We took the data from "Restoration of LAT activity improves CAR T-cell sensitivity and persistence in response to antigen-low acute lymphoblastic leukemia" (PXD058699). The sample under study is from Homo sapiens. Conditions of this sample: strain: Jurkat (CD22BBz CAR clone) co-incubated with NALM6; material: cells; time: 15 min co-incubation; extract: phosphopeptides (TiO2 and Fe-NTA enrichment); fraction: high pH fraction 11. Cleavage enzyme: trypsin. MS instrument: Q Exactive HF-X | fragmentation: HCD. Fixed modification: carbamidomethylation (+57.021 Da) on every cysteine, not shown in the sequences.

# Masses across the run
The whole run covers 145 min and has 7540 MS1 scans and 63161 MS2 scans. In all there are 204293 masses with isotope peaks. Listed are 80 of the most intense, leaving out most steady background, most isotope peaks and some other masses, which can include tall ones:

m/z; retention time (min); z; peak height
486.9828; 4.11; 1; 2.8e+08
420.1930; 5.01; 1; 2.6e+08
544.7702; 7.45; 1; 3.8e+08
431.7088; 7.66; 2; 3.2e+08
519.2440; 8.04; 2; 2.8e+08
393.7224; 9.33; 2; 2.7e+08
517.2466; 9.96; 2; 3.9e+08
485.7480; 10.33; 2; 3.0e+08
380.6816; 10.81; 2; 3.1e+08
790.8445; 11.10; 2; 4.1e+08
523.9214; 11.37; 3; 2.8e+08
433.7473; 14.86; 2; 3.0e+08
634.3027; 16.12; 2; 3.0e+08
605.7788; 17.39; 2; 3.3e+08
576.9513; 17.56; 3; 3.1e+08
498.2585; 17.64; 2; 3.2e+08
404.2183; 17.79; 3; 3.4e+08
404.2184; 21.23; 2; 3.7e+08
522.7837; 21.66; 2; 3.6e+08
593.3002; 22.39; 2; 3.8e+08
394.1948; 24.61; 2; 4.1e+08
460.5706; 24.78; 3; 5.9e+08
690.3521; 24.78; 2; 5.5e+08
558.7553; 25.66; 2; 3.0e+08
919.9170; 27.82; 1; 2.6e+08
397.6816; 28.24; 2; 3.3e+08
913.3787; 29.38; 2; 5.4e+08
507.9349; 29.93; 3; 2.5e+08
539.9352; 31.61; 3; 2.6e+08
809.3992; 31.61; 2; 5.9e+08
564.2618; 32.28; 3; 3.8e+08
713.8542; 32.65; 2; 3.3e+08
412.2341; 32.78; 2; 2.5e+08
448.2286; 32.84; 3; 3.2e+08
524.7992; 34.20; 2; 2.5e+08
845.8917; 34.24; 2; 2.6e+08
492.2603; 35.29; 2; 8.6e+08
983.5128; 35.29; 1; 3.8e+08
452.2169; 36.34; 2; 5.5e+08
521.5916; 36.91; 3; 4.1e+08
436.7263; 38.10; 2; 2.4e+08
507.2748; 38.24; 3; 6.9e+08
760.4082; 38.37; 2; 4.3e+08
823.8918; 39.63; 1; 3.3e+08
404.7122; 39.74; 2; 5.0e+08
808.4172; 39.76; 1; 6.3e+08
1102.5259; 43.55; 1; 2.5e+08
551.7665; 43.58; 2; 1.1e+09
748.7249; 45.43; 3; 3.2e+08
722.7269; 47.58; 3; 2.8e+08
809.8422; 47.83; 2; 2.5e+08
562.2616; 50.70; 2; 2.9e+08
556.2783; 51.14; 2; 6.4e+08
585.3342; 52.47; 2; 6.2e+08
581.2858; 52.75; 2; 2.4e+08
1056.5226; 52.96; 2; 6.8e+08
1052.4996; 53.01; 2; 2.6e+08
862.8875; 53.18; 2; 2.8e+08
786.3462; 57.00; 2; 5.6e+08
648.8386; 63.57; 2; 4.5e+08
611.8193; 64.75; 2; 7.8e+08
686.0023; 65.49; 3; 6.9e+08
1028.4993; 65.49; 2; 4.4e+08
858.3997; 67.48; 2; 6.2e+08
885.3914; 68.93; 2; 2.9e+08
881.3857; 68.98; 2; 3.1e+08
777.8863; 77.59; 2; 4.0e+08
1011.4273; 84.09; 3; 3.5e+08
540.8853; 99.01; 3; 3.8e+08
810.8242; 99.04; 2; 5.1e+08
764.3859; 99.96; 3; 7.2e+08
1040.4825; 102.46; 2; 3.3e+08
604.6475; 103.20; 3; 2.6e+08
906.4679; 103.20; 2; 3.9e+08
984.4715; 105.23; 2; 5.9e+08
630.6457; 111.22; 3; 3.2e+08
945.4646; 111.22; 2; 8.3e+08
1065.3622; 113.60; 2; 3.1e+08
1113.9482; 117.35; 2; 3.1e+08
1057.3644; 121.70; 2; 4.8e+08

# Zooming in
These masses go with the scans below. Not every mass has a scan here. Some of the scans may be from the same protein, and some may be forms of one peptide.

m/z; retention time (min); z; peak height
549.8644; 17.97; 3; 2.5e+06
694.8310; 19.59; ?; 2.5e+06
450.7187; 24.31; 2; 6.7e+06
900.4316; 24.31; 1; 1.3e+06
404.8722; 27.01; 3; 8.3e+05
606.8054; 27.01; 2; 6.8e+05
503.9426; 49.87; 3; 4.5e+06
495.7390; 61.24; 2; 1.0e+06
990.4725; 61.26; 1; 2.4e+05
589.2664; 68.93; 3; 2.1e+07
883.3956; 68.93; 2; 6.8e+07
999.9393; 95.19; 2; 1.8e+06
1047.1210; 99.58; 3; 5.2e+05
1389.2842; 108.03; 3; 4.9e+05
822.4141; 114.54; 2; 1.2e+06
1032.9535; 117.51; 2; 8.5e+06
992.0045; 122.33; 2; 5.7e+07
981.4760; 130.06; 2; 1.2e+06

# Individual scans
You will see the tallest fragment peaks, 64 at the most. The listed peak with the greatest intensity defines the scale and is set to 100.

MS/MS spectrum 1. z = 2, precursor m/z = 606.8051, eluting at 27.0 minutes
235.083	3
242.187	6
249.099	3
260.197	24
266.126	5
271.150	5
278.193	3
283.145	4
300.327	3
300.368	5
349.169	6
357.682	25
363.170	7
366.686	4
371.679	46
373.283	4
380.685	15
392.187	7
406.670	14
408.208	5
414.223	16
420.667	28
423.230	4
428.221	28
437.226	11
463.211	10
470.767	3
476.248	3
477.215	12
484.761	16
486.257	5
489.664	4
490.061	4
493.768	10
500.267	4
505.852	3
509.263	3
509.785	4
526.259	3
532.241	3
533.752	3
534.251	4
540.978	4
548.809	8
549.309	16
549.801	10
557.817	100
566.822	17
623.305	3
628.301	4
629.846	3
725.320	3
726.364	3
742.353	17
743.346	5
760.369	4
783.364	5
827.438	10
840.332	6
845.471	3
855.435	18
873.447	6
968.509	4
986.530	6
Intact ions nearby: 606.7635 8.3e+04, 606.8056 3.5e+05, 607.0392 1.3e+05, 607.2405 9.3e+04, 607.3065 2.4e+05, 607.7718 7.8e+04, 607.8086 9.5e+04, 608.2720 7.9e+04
Proposed sequence: RNHS[Phospho]QHILK
Match probability: 0.99
Runners-up: none
From: Rho GTPase-activating protein 15 (ARHGAP15, Q53QZ3)
Explained peaks:
242.187: y2-H2O
260.197: y2
266.126: int(QH)
271.150: b2
371.679: b6-H3PO4 2+
373.283: y3
408.208: b3
420.667: b6 2+
428.221: b7-H3PO4 2+
463.211: y7-NH3 2+
477.215: b7 2+
484.761: b8-H3PO4 2+
533.752: b8 2+
534.251: b8 2+ M+1
557.817: precursor-H3PO4 2+
742.353: b6-H3PO4
840.332: b6
855.435: b7-H3PO4
968.509: b8-H3PO4

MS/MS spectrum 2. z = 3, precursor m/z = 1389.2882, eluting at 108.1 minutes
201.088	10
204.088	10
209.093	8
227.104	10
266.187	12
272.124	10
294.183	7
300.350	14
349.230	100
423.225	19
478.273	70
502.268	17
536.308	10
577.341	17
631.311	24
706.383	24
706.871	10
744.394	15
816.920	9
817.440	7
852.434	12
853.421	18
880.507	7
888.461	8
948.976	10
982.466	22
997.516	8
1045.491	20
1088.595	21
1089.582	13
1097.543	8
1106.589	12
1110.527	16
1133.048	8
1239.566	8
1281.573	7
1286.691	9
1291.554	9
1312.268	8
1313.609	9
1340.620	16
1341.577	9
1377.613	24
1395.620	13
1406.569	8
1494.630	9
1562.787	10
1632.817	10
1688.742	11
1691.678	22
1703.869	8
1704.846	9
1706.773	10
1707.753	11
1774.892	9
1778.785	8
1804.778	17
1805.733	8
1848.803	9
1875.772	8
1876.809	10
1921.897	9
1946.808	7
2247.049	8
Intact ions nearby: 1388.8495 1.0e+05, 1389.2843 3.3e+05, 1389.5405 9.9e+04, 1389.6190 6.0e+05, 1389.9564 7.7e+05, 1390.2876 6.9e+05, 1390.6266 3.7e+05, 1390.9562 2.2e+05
Proposed sequence: EPPPVELK[Label:2H(4)]PDPTS[Phospho]GMAAAEAEAALSESS[Phospho]EQEM[Oxidation]EVEPAR[Label:13C(6)]
Match probability: 0.40
Runners-up: EPPPVELK[Label:2H(4)]PDPT[Phospho]SGMAAAEAEAALSESS[Phospho]EQEM[Oxidation]EVEPAR[Label:13C(6)] (0.20); EPPPVELK[Label:2H(4)]PDPTSGMAAAEAEAALS[Phospho]ESS[Phospho]EQEM[Oxidation]EVEPAR[Label:13C(6)] (0.20)
Localization is not certain.
From: Zinc finger and BTB domain-containing protein 17 (ZBTB17, Q13105), if the peptide is right
Explained peaks for the leading candidate:
201.088: int(AE)
209.093: b2-H2O
227.104: b2
272.124: int(AAE)
294.183: int(PPV)
349.230: y3
423.225: int(PPVE)
478.273: y4
502.268: b5-H2O
536.308: int(PPVEL)
577.341: y5
631.311: b6-H2O
706.383: y6
744.394: b7-H2O
816.920: b16-H3PO4 2+
852.434: b17-H3PO4 2+
853.421: y7
982.466: y8
1088.595: b10-H2O
1089.582: b10-NH3
1110.527: y9
1239.566: y10
1281.573: y35 3+
1286.691: b12-H2O
1395.620: y12-H3PO4
1406.569: y11
1632.817: b16-H3PO4
1703.869: b17-H3PO4
1774.892: b18-H3PO4
1805.733: y15-NH3
1875.772: y16-H2O
1946.808: y17-H2O

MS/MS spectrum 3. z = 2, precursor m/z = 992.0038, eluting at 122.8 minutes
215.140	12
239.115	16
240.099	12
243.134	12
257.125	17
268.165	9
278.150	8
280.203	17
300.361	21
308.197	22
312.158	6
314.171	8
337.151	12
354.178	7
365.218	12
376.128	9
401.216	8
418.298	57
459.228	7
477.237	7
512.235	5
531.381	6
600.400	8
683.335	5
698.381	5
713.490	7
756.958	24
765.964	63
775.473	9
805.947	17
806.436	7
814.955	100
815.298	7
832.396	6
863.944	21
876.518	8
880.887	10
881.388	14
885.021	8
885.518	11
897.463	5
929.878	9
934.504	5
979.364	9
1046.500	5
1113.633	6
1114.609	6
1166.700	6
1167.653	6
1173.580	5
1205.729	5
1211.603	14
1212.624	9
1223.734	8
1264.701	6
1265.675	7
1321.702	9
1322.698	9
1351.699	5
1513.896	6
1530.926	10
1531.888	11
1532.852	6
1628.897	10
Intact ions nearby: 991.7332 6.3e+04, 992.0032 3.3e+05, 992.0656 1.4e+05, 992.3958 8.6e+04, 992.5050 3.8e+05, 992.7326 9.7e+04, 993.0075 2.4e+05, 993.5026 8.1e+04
Proposed sequence: QQPPLGPS[Phospho]SSLLS[Phospho]LPGLK[Label:2H(4)]
Match probability: 0.40
Runners-up: QQPPLGPSS[Phospho]SLLS[Phospho]LPGLK[Label:2H(4)] (0.30); QQPPLGPSSS[Phospho]LLS[Phospho]LPGLK[Label:2H(4)] (0.30)
Localization is not certain.
From: TBC1 domain family member 10B (TBC1D10B, Q4KMP7)
Explained peaks for the leading candidate:
239.115: b2-H2O
240.099: b2-NH3
257.125: b2
268.165: int(PLG)
308.197: int(PPL)
337.151: b3-NH3
354.178: b3
365.218: int(PPLG)
418.298: y4
531.381: y5
600.400: y6-H3PO4
698.381: y6
713.490: y7-H3PO4
814.955: y16-H3PO4 2+
863.944: y16 2+
1321.702: y13-H3PO4
1322.698: y13-H3PO4 M+1
1628.897: y16-H3PO4

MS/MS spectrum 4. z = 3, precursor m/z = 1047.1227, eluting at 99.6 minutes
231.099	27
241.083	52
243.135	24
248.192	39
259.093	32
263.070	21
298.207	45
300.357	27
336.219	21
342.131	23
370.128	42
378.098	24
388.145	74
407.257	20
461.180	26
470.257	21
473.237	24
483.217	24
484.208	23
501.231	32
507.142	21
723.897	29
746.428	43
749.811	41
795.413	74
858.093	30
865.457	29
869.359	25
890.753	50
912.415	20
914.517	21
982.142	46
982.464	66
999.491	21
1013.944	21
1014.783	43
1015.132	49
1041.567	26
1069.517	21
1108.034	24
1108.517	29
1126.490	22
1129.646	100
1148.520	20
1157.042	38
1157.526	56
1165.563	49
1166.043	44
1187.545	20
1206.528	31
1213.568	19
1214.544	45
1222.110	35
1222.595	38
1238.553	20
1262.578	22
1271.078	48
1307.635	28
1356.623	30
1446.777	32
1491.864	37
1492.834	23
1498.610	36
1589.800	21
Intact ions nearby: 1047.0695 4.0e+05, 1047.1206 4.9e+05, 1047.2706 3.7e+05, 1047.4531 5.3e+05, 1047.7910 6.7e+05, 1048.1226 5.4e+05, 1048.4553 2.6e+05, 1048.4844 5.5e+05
Proposed sequence: DSQGLLDS[Phospho]S[Phospho]LMASGTASR[Label:13C(6)]SEDEESLAGQK[Label:2H(4)]
Match probability: 0.15
Runners-up: DSQGLLDSSLMASGTAS[Phospho]R[Label:13C(6)]S[Phospho]EDEESLAGQK[Label:2H(4)] (0.15); DSQGLLDSSLMAS[Phospho]GTASR[Label:13C(6)]S[Phospho]EDEESLAGQK[Label:2H(4)] (0.10); DSQGLLDSSLMAS[Phospho]GTAS[Phospho]R[Label:13C(6)]SEDEESLAGQK[Label:2H(4)] (0.10)
Localization is not certain.
From: Microspherule protein 1 (MCRS1, Q96EZ8), if the peptide is right
Explained peaks for the leading candidate:
336.219: y3
388.145: b4
407.257: y4
473.237: a5
483.217: b5-H2O
484.208: b5-NH3
501.231: b5
865.457: y8
982.464: y19 2+
1214.544: y23-H3PO4 2+
1271.078: y24-H3PO4 2+

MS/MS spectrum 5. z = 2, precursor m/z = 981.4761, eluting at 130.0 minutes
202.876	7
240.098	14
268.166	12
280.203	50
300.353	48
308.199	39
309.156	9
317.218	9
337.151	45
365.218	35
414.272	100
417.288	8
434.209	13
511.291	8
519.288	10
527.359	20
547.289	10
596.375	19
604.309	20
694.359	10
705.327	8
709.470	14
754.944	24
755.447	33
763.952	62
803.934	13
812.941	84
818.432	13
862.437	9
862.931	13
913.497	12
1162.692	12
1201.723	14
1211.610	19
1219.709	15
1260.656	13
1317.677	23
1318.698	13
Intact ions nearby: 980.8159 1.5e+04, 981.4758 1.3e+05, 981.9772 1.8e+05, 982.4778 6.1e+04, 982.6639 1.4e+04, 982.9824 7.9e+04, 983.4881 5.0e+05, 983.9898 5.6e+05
Proposed sequence: [Gln->pyro-Glu]-QQPPLGPS[Phospho]SSLLS[Phospho]LPGLK
Match probability: 0.40
Runners-up: [Gln->pyro-Glu]-QQPPLGPSS[Phospho]SLLS[Phospho]LPGLK (0.30); [Gln->pyro-Glu]-QQPPLGPSSS[Phospho]LLS[Phospho]LPGLK (0.30)
Localization is not certain.
From: TBC1 domain family member 10B (TBC1D10B, Q4KMP7)
Explained peaks for the leading candidate:
240.098: b2
268.166: int(PLG)
308.199: int(PPL)
309.156: a3
317.218: y3
337.151: b3
365.218: int(PPLG)
414.272: y4
434.209: b4
527.359: y5
547.289: b5
596.375: y6-H3PO4
604.309: b6
694.359: y6
709.470: y7-H3PO4
812.941: y16-H3PO4 2+
1260.656: y12-H3PO4
1317.677: y13-H3PO4

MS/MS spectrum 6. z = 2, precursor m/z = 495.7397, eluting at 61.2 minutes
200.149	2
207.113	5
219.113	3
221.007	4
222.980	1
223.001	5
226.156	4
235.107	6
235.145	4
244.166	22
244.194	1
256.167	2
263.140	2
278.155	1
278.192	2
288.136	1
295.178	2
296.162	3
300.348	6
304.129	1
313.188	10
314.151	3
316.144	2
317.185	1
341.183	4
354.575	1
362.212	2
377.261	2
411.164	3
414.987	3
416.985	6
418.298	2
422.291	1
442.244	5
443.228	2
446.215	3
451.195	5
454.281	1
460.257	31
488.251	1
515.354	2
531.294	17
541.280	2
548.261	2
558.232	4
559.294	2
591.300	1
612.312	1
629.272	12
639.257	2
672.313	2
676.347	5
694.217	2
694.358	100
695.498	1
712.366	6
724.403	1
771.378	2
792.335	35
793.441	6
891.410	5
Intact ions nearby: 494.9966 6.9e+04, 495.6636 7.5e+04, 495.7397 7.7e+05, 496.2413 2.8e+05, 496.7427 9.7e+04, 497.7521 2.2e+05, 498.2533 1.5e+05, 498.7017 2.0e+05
Proposed sequence: VVYAFS[Phospho]PK
Match probability: 0.99
Runners-up: none
From: Rho GTPase-activating protein 32 (ARHGAP32, A7KAX9)
Explained peaks:
207.113: int(YA-CO)
219.113: int(AF)
226.156: y2-H2O
235.107: int(YA)
235.145: int(VY-CO)
244.166: y2
263.140: int(VY)
313.188: y3-H3PO4
362.212: b3
411.164: y3
460.257: y4-H3PO4
531.294: y5-H3PO4
558.232: y4
629.272: y5
694.358: y6-H3PO4
792.335: y6
891.410: y7

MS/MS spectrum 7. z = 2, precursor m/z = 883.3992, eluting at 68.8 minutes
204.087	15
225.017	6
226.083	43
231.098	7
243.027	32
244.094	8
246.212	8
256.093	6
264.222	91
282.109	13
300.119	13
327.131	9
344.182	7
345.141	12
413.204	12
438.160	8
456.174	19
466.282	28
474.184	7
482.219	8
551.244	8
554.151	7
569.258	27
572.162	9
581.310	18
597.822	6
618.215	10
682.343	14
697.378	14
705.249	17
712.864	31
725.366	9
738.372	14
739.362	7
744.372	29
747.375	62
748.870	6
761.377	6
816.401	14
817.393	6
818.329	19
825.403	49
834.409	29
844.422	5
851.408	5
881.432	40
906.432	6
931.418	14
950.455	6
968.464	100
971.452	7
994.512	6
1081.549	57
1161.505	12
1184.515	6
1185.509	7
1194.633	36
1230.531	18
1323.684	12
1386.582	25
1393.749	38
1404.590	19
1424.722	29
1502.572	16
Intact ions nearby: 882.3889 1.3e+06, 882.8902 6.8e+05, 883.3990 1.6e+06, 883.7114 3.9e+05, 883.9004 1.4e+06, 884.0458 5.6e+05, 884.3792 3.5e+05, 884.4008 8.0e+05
Proposed sequence: SSS[Phospho]TELLSHYDSDIK[Label:2H(4)]
Match probability: 0.90
Runners-up: S[Phospho]SSTELLSHYDSDIK[Label:2H(4)] (0.05)
Localization is not certain.
From: Rho GTPase-activating protein 15 (ARHGAP15, Q53QZ3)
Explained peaks for the leading candidate:
231.098: int(TE)
244.094: b3-H3PO4
246.212: y2-H2O
264.222: y2
344.182: int(TEL)
345.141: b4-H3PO4
466.282: y4
474.184: b5-H3PO4
554.151: b5-H2O
572.162: b5
581.310: y5
597.822: y10 2+
712.864: y12 2+
744.372: y6
747.375: y13-H3PO4 2+
834.409: precursor-H3PO4 2+
881.432: y7
950.455: y8-H2O
968.464: y8
1081.549: y9
1194.633: y10
1323.684: y11
1404.590: b13-H3PO4
1424.722: y12
1502.572: b13

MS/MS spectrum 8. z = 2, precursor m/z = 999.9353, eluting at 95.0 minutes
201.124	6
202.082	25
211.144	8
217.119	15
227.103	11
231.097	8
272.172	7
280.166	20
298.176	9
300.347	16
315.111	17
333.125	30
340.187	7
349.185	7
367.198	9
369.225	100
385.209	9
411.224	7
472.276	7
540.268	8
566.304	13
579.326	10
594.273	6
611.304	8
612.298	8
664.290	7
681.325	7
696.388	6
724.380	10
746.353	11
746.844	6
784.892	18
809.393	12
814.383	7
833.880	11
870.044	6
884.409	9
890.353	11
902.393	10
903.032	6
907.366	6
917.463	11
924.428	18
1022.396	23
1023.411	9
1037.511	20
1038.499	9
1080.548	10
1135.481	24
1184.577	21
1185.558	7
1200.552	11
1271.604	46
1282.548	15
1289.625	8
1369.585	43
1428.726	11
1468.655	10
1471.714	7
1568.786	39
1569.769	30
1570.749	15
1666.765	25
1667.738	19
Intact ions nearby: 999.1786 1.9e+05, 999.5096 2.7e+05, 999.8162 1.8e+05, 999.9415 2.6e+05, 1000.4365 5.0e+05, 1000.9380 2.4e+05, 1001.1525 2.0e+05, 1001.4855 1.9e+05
Proposed sequence: NSMPTVSFLDQDQS[Phospho]PPR
Match probability: 0.99
Runners-up: none
From: Rho GTPase-activating protein 32 (ARHGAP32, A7KAX9)
Explained peaks:
201.124: int(TV)
202.082: b2
272.172: y2
280.166: int(PTV-H2O)
298.176: int(PTV)
315.111: b3-H2O
333.125: b3
369.225: y3
385.209: int(PTVS)
566.304: y5-H3PO4
664.290: y5
681.325: y6-H3PO4
784.892: y14-H3PO4 2+
809.393: y7-H3PO4
833.880: y14 2+
890.353: y7-NH3
907.366: y7
924.428: y8-H3PO4
1022.396: y8
1037.511: y9-H3PO4
1135.481: y9
1184.577: y10-H3PO4
1271.604: y11-H3PO4
1282.548: y10
1369.585: y11
1468.655: y12
1471.714: y13-H3PO4
1568.786: y14-H3PO4
1666.765: y14

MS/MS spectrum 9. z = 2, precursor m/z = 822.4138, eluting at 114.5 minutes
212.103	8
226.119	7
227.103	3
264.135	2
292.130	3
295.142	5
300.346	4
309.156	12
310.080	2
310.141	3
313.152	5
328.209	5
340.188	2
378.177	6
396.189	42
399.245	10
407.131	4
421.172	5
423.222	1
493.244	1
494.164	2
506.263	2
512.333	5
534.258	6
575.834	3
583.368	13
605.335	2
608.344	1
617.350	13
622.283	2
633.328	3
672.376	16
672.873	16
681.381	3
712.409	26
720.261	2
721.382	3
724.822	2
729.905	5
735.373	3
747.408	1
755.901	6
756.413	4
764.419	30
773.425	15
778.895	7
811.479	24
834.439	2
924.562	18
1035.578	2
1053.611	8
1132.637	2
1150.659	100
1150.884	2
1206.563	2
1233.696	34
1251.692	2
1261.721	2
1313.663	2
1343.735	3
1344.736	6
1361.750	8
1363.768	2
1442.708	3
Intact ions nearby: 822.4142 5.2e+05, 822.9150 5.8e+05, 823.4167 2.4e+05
Proposed sequence: SPQT[Phospho]PELVEALAFR[Label:13C(6)]
Match probability: 0.99
Runners-up: none
From: Constitutive coactivator of PPAR-gamma-like protein 1 (FAM120A, Q9NZB2)
Explained peaks:
226.119: int(PQ)
227.103: int(PE)
295.142: b3-H2O
310.080: int(QT[Phospho])
313.152: b3
328.209: y2
340.188: int(PEL)
396.189: b4-H3PO4
399.245: y3
407.131: int(PQT[Phospho])
493.244: b5-H3PO4
494.164: b4
512.333: y4
575.834: y10 2+
583.368: y5
617.350: y11-H3PO4 2+
622.283: b6-H3PO4
681.381: y12-H3PO4 2+
712.409: y6
720.261: b6
729.905: y13-H3PO4 2+
735.373: b7-H3PO4
773.425: precursor-H3PO4 2+
778.895: y13 2+
811.479: y7
834.439: b8-H3PO4
924.562: y8
1053.611: y9
1132.637: y10-H2O
1150.659: y10
1233.696: y11-H3PO4
1313.663: y11-H2O
1361.750: y12-H3PO4
1442.708: y12-NH3

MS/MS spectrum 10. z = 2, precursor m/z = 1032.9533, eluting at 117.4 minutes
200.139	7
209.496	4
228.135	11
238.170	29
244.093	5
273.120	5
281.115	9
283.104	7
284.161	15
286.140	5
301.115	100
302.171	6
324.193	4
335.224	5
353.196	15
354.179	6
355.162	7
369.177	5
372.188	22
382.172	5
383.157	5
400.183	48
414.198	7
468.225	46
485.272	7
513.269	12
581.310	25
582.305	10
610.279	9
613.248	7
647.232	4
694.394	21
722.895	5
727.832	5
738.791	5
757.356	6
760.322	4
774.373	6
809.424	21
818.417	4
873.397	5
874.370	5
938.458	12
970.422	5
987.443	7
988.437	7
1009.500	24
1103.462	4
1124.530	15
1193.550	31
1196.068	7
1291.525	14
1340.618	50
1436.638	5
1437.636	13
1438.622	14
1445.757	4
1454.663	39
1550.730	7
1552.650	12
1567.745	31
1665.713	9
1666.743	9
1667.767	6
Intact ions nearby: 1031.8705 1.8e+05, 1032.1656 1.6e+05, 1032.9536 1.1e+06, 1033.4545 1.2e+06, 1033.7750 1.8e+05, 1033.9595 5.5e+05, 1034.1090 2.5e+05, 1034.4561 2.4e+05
Proposed sequence: GDQVLNFS[Phospho]DAEDLIDDSK[Label:2H(4)]
Match probability: 0.99
Runners-up: none
From: Microspherule protein 1 (MCRS1, Q96EZ8)
Explained peaks:
200.139: int(QV-CO)
228.135: int(QV)
238.170: y2
244.093: int(DQ)
273.120: a3
283.104: b3-H2O
301.115: b3
353.196: y3
372.188: a4
382.172: b4-H2O
383.157: b4-NH3
400.183: b4
468.225: y4
485.272: a5
513.269: b5
581.310: y5
610.279: b6-NH3
694.394: y6
727.832: y13-H3PO4 2+
757.356: b7-NH3
774.373: b7
809.424: y7
938.458: y8
1009.500: y9
1124.530: y10
1193.550: y11-H3PO4
1291.525: y11
1340.618: y12-H3PO4
1454.663: y13-H3PO4
1552.650: y13
1567.745: y14-H3PO4
1665.713: y14

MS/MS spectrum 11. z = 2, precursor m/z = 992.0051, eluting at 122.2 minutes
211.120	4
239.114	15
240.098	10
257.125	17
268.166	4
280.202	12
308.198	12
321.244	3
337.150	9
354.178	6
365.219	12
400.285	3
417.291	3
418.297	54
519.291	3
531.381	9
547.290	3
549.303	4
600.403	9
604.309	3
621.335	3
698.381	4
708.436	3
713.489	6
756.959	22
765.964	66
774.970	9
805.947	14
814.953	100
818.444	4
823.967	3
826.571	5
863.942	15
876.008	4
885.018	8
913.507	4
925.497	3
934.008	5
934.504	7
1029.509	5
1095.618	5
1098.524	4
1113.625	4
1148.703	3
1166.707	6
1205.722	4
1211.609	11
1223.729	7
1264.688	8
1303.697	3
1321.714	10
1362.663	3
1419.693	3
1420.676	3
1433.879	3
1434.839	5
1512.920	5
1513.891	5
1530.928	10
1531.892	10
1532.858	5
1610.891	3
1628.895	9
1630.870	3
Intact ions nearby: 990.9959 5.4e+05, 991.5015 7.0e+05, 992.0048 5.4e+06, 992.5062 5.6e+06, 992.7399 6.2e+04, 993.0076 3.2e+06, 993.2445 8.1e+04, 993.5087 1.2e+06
Proposed sequence: QQPPLGPSSS[Phospho]LLS[Phospho]LPGLK[Label:2H(4)]
Match probability: 0.35
Runners-up: QQPPLGPSS[Phospho]SLLS[Phospho]LPGLK[Label:2H(4)] (0.35); QQPPLGPS[Phospho]SSLLS[Phospho]LPGLK[Label:2H(4)] (0.25)
Localization is not certain.
From: TBC1 domain family member 10B (TBC1D10B, Q4KMP7)
Explained peaks for the leading candidate:
239.114: b2-H2O
240.098: b2-NH3
257.125: b2
268.166: int(PLG)
308.198: int(PPL)
321.244: y3
337.150: b3-NH3
354.178: b3
365.219: int(PPLG)
400.285: y4-H2O
418.297: y4
531.381: y5
547.290: b5-NH3
549.303: int(PPLGPS)
600.403: y6-H3PO4
604.309: b6-NH3
621.335: b6
698.381: y6
713.489: y7-H3PO4
814.953: y16-H3PO4 2+
826.571: y8-H3PO4
863.942: y16 2+
1264.688: y12-H3PO4
1321.714: y13-H3PO4
1362.663: y12
1419.693: y13
1628.895: y16-H3PO4

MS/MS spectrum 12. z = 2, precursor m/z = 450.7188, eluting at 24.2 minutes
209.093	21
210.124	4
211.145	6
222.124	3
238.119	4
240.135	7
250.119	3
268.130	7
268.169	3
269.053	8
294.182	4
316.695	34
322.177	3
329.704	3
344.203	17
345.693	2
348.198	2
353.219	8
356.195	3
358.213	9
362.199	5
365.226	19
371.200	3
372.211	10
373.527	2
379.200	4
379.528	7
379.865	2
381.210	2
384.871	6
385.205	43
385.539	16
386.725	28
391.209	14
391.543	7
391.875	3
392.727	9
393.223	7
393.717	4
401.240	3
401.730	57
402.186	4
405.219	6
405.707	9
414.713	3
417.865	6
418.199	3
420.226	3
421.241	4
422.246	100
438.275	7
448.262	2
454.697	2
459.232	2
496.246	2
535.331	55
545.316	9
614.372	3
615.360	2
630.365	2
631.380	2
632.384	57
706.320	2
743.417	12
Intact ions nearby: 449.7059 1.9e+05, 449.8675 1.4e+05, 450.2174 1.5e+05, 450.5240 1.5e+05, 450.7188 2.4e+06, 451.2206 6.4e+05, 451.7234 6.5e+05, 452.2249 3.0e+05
Proposed sequence: ST[Phospho]PIGPSR[Label:13C(6)]
Match probability: 0.85
Runners-up: S[Phospho]TPIGPSR[Label:13C(6)] (0.15)
Localization is not certain.
From: Zinc finger and BTB domain-containing protein 17 (ZBTB17, Q13105)
Explained peaks for the leading candidate:
211.145: int(PI)
268.130: b3-H3PO4
268.169: y2
269.053: b2
316.695: y6 2+
348.198: y3-NH3
358.213: y7-H3PO4 2+
365.226: y3
381.210: b4-H3PO4
401.730: precursor-H3PO4 2+
405.219: y4-NH3
422.246: y4
535.331: y5
614.372: y6-H2O
615.360: y6-NH3
632.384: y6

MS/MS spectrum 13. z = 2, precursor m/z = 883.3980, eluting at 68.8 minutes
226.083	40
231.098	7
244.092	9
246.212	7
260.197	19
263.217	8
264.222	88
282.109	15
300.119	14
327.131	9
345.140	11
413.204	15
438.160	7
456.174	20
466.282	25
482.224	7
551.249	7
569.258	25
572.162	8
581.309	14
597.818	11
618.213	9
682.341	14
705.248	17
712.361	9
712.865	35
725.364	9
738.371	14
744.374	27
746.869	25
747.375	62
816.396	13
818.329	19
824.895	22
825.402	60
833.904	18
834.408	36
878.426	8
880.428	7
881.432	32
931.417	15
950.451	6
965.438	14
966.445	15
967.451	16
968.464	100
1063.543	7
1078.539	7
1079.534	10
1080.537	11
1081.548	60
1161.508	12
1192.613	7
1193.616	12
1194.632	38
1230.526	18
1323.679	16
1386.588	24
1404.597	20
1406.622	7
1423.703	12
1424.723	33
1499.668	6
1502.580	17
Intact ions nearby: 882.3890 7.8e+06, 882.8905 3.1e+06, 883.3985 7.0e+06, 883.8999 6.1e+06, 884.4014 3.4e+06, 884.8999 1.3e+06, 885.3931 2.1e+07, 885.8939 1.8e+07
Same precursor as scan 7 and at about the same time. The peaks in common include that scan's y7, y8, y9, y10, y10 2+, y11, y12 and y12 2+.
Proposed sequence: SSS[Phospho]TELLSHYDSDIK[Label:2H(4)]
Match probability: 0.85
Runners-up: S[Phospho]SSTELLSHYDSDIK[Label:2H(4)] (0.10)
Localization is not certain.
From: Rho GTPase-activating protein 15 (ARHGAP15, Q53QZ3)
Explained peaks for the leading candidate:
231.098: int(TE)
244.092: b3-H3PO4
246.212: y2-H2O
264.222: y2
345.140: b4-H3PO4
466.282: y4
572.162: b5
581.309: y5
597.818: y10 2+
712.865: y12 2+
744.374: y6
747.375: y13-H3PO4 2+
834.408: precursor-H3PO4 2+
881.432: y7
950.451: y8-H2O
968.464: y8
1063.543: y9-H2O
1081.548: y9
1194.632: y10
1323.679: y11
1404.597: b13-H3PO4
1424.723: y12
1502.580: b13

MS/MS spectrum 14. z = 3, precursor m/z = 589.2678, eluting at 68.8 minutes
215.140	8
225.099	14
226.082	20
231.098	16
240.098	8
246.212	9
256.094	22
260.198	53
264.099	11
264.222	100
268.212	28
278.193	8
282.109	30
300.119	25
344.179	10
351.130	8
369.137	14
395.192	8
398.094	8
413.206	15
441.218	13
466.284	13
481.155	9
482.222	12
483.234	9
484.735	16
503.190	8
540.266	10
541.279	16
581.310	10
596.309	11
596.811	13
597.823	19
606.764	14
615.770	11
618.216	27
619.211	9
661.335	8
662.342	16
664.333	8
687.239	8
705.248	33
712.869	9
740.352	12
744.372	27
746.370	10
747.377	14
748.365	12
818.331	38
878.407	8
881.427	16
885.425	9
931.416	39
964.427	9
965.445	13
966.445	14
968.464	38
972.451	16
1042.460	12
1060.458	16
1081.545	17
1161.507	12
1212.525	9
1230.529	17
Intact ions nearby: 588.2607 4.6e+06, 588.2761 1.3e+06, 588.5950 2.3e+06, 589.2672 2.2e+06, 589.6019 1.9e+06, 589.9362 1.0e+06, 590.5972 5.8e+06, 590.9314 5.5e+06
Same neutral mass as scan 13, at another charge and at about the same time. Recurring here: that scan's y4, y5, y6, y7, y8, y9, y10 2+ and y12 2+.
Proposed sequence: SSS[Phospho]TELLSHYDSDIK[Label:2H(4)]
Match probability: 0.75
Runners-up: S[Phospho]SSTELLSHYDSDIK[Label:2H(4)] (0.15); SS[Phospho]STELLSHYDSDIK[Label:2H(4)] (0.10)
Localization is not certain.
From: Rho GTPase-activating protein 15 (ARHGAP15, Q53QZ3)
Explained peaks for the leading candidate:
246.212: y2-H2O
264.222: y2
398.094: int(S[Phospho]TE)
441.218: y7 2+
466.284: y4
481.155: int(YDSD)
484.735: y8 2+
503.190: int(SHYD)
541.279: y9 2+
581.310: y5
597.823: y10 2+
662.342: y11 2+
712.869: y12 2+
744.372: y6
747.377: y13-H3PO4 2+
881.427: y7
968.464: y8
1081.545: y9

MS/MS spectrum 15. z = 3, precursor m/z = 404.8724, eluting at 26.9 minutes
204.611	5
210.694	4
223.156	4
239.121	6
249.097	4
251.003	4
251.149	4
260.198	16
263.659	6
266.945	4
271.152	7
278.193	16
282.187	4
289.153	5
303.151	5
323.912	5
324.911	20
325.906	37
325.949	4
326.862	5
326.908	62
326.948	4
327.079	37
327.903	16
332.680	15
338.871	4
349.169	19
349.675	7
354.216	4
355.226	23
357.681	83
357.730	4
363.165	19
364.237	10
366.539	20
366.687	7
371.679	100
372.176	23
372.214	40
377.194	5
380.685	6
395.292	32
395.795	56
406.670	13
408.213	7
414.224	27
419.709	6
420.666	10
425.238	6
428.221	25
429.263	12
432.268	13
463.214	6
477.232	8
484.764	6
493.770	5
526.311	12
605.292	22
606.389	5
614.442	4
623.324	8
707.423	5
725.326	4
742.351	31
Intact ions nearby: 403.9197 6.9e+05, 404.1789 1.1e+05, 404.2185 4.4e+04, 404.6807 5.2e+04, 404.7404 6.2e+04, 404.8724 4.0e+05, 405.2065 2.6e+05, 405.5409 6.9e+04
The same neutral mass as scan 1, at another charge and at about the same time. Shared peaks include that scan's b2, b3, b6 2+ and y2.
Proposed sequence: RNHS[Phospho]QHILK
Match probability: 0.99
Runners-up: none
From: Rho GTPase-activating protein 15 (ARHGAP15, Q53QZ3)
Explained peaks:
204.611: b3 2+
239.121: b4-H3PO4 2+
260.198: y2
271.152: b2
303.151: b5-H3PO4 2+
354.216: y6-H3PO4 2+
364.237: int(HIL)
371.679: b6-H3PO4 2+
372.214: precursor-H3PO4 3+
408.213: b3
420.666: b6 2+
428.221: b7-H3PO4 2+
463.214: y7-NH3 2+
477.232: b4-H3PO4
484.764: b8-H3PO4 2+
605.292: b5-H3PO4
707.423: y6-H3PO4
742.351: b6-H3PO4

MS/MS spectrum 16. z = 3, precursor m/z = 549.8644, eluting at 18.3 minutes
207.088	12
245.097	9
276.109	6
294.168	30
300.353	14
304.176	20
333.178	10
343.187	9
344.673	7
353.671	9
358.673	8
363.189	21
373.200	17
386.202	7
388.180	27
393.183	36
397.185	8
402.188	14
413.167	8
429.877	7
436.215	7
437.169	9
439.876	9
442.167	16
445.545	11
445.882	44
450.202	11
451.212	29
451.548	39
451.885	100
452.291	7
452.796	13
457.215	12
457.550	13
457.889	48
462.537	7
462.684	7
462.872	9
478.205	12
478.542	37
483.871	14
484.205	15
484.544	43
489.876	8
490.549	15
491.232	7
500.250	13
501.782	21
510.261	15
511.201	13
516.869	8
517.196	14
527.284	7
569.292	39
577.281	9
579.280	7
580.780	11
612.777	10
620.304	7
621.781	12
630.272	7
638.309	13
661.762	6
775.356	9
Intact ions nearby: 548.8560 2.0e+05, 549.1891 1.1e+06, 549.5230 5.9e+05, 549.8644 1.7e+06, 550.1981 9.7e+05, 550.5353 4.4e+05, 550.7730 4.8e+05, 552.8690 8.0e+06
Proposed sequence: no reliable match

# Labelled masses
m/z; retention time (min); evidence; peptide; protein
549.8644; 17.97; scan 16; not assigned; -
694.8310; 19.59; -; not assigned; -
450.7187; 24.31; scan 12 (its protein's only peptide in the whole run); ST[Phospho]PIGPSR[Label:13C(6)] (site uncertain); ZBTB17 (rests on one peptide)
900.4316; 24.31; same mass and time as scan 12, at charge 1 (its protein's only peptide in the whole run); ST[Phospho]PIGPSR[Label:13C(6)] (site uncertain); ZBTB17 (rests on one peptide)
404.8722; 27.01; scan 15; RNHS[Phospho]QHILK; ARHGAP15
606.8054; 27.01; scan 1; RNHS[Phospho]QHILK; ARHGAP15
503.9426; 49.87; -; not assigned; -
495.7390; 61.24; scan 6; VVYAFS[Phospho]PK; ARHGAP32
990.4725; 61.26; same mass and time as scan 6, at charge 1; VVYAFS[Phospho]PK; ARHGAP32
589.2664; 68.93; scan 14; SSS[Phospho]TELLSHYDSDIK[Label:2H(4)] (site uncertain); ARHGAP15
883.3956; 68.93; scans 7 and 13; SSS[Phospho]TELLSHYDSDIK[Label:2H(4)] (site uncertain); ARHGAP15
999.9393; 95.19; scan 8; NSMPTVSFLDQDQS[Phospho]PPR; ARHGAP32
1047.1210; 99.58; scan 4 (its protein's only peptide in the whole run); DSQGLLDS[Phospho]S[Phospho]LMASGTASR[Label:13C(6)]SEDEESLAGQK[Label:2H(4)] (only a guess); MCRS1, if the peptide is right (rests on one peptide)
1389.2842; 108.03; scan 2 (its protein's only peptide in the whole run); EPPPVELK[Label:2H(4)]PDPTS[Phospho]GMAAAEAEAALSESS[Phospho]EQEM[Oxidation]EVEPAR[Label:13C(6)] (only a guess); ZBTB17, if the peptide is right (rests on one peptide)
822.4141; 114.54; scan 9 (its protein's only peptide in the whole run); SPQT[Phospho]PELVEALAFR[Label:13C(6)]; FAM120A (rests on one peptide)
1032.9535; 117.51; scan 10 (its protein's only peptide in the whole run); GDQVLNFS[Phospho]DAEDLIDDSK[Label:2H(4)]; MCRS1 (rests on one peptide)
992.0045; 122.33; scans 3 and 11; QQPPLGPS[Phospho]SSLLS[Phospho]LPGLK[Label:2H(4)] (site uncertain); TBC1D10B
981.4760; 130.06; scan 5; [Gln->pyro-Glu]-QQPPLGPS[Phospho]SSLLS[Phospho]LPGLK (site uncertain); TBC1D10B

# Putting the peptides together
- Scans 1, 7, 13, 14 and 15: 2 peptides of Rho GTPase-activating protein 15 (ARHGAP15, Q53QZ3). These scans cover residues 61-69 and 210-224 of its 475 residues.
- Scans 6 and 8: 2 peptides of Rho GTPase-activating protein 32 (ARHGAP32, A7KAX9). These scans cover residues 887-894 and 1190-1206 of its 2087 residues.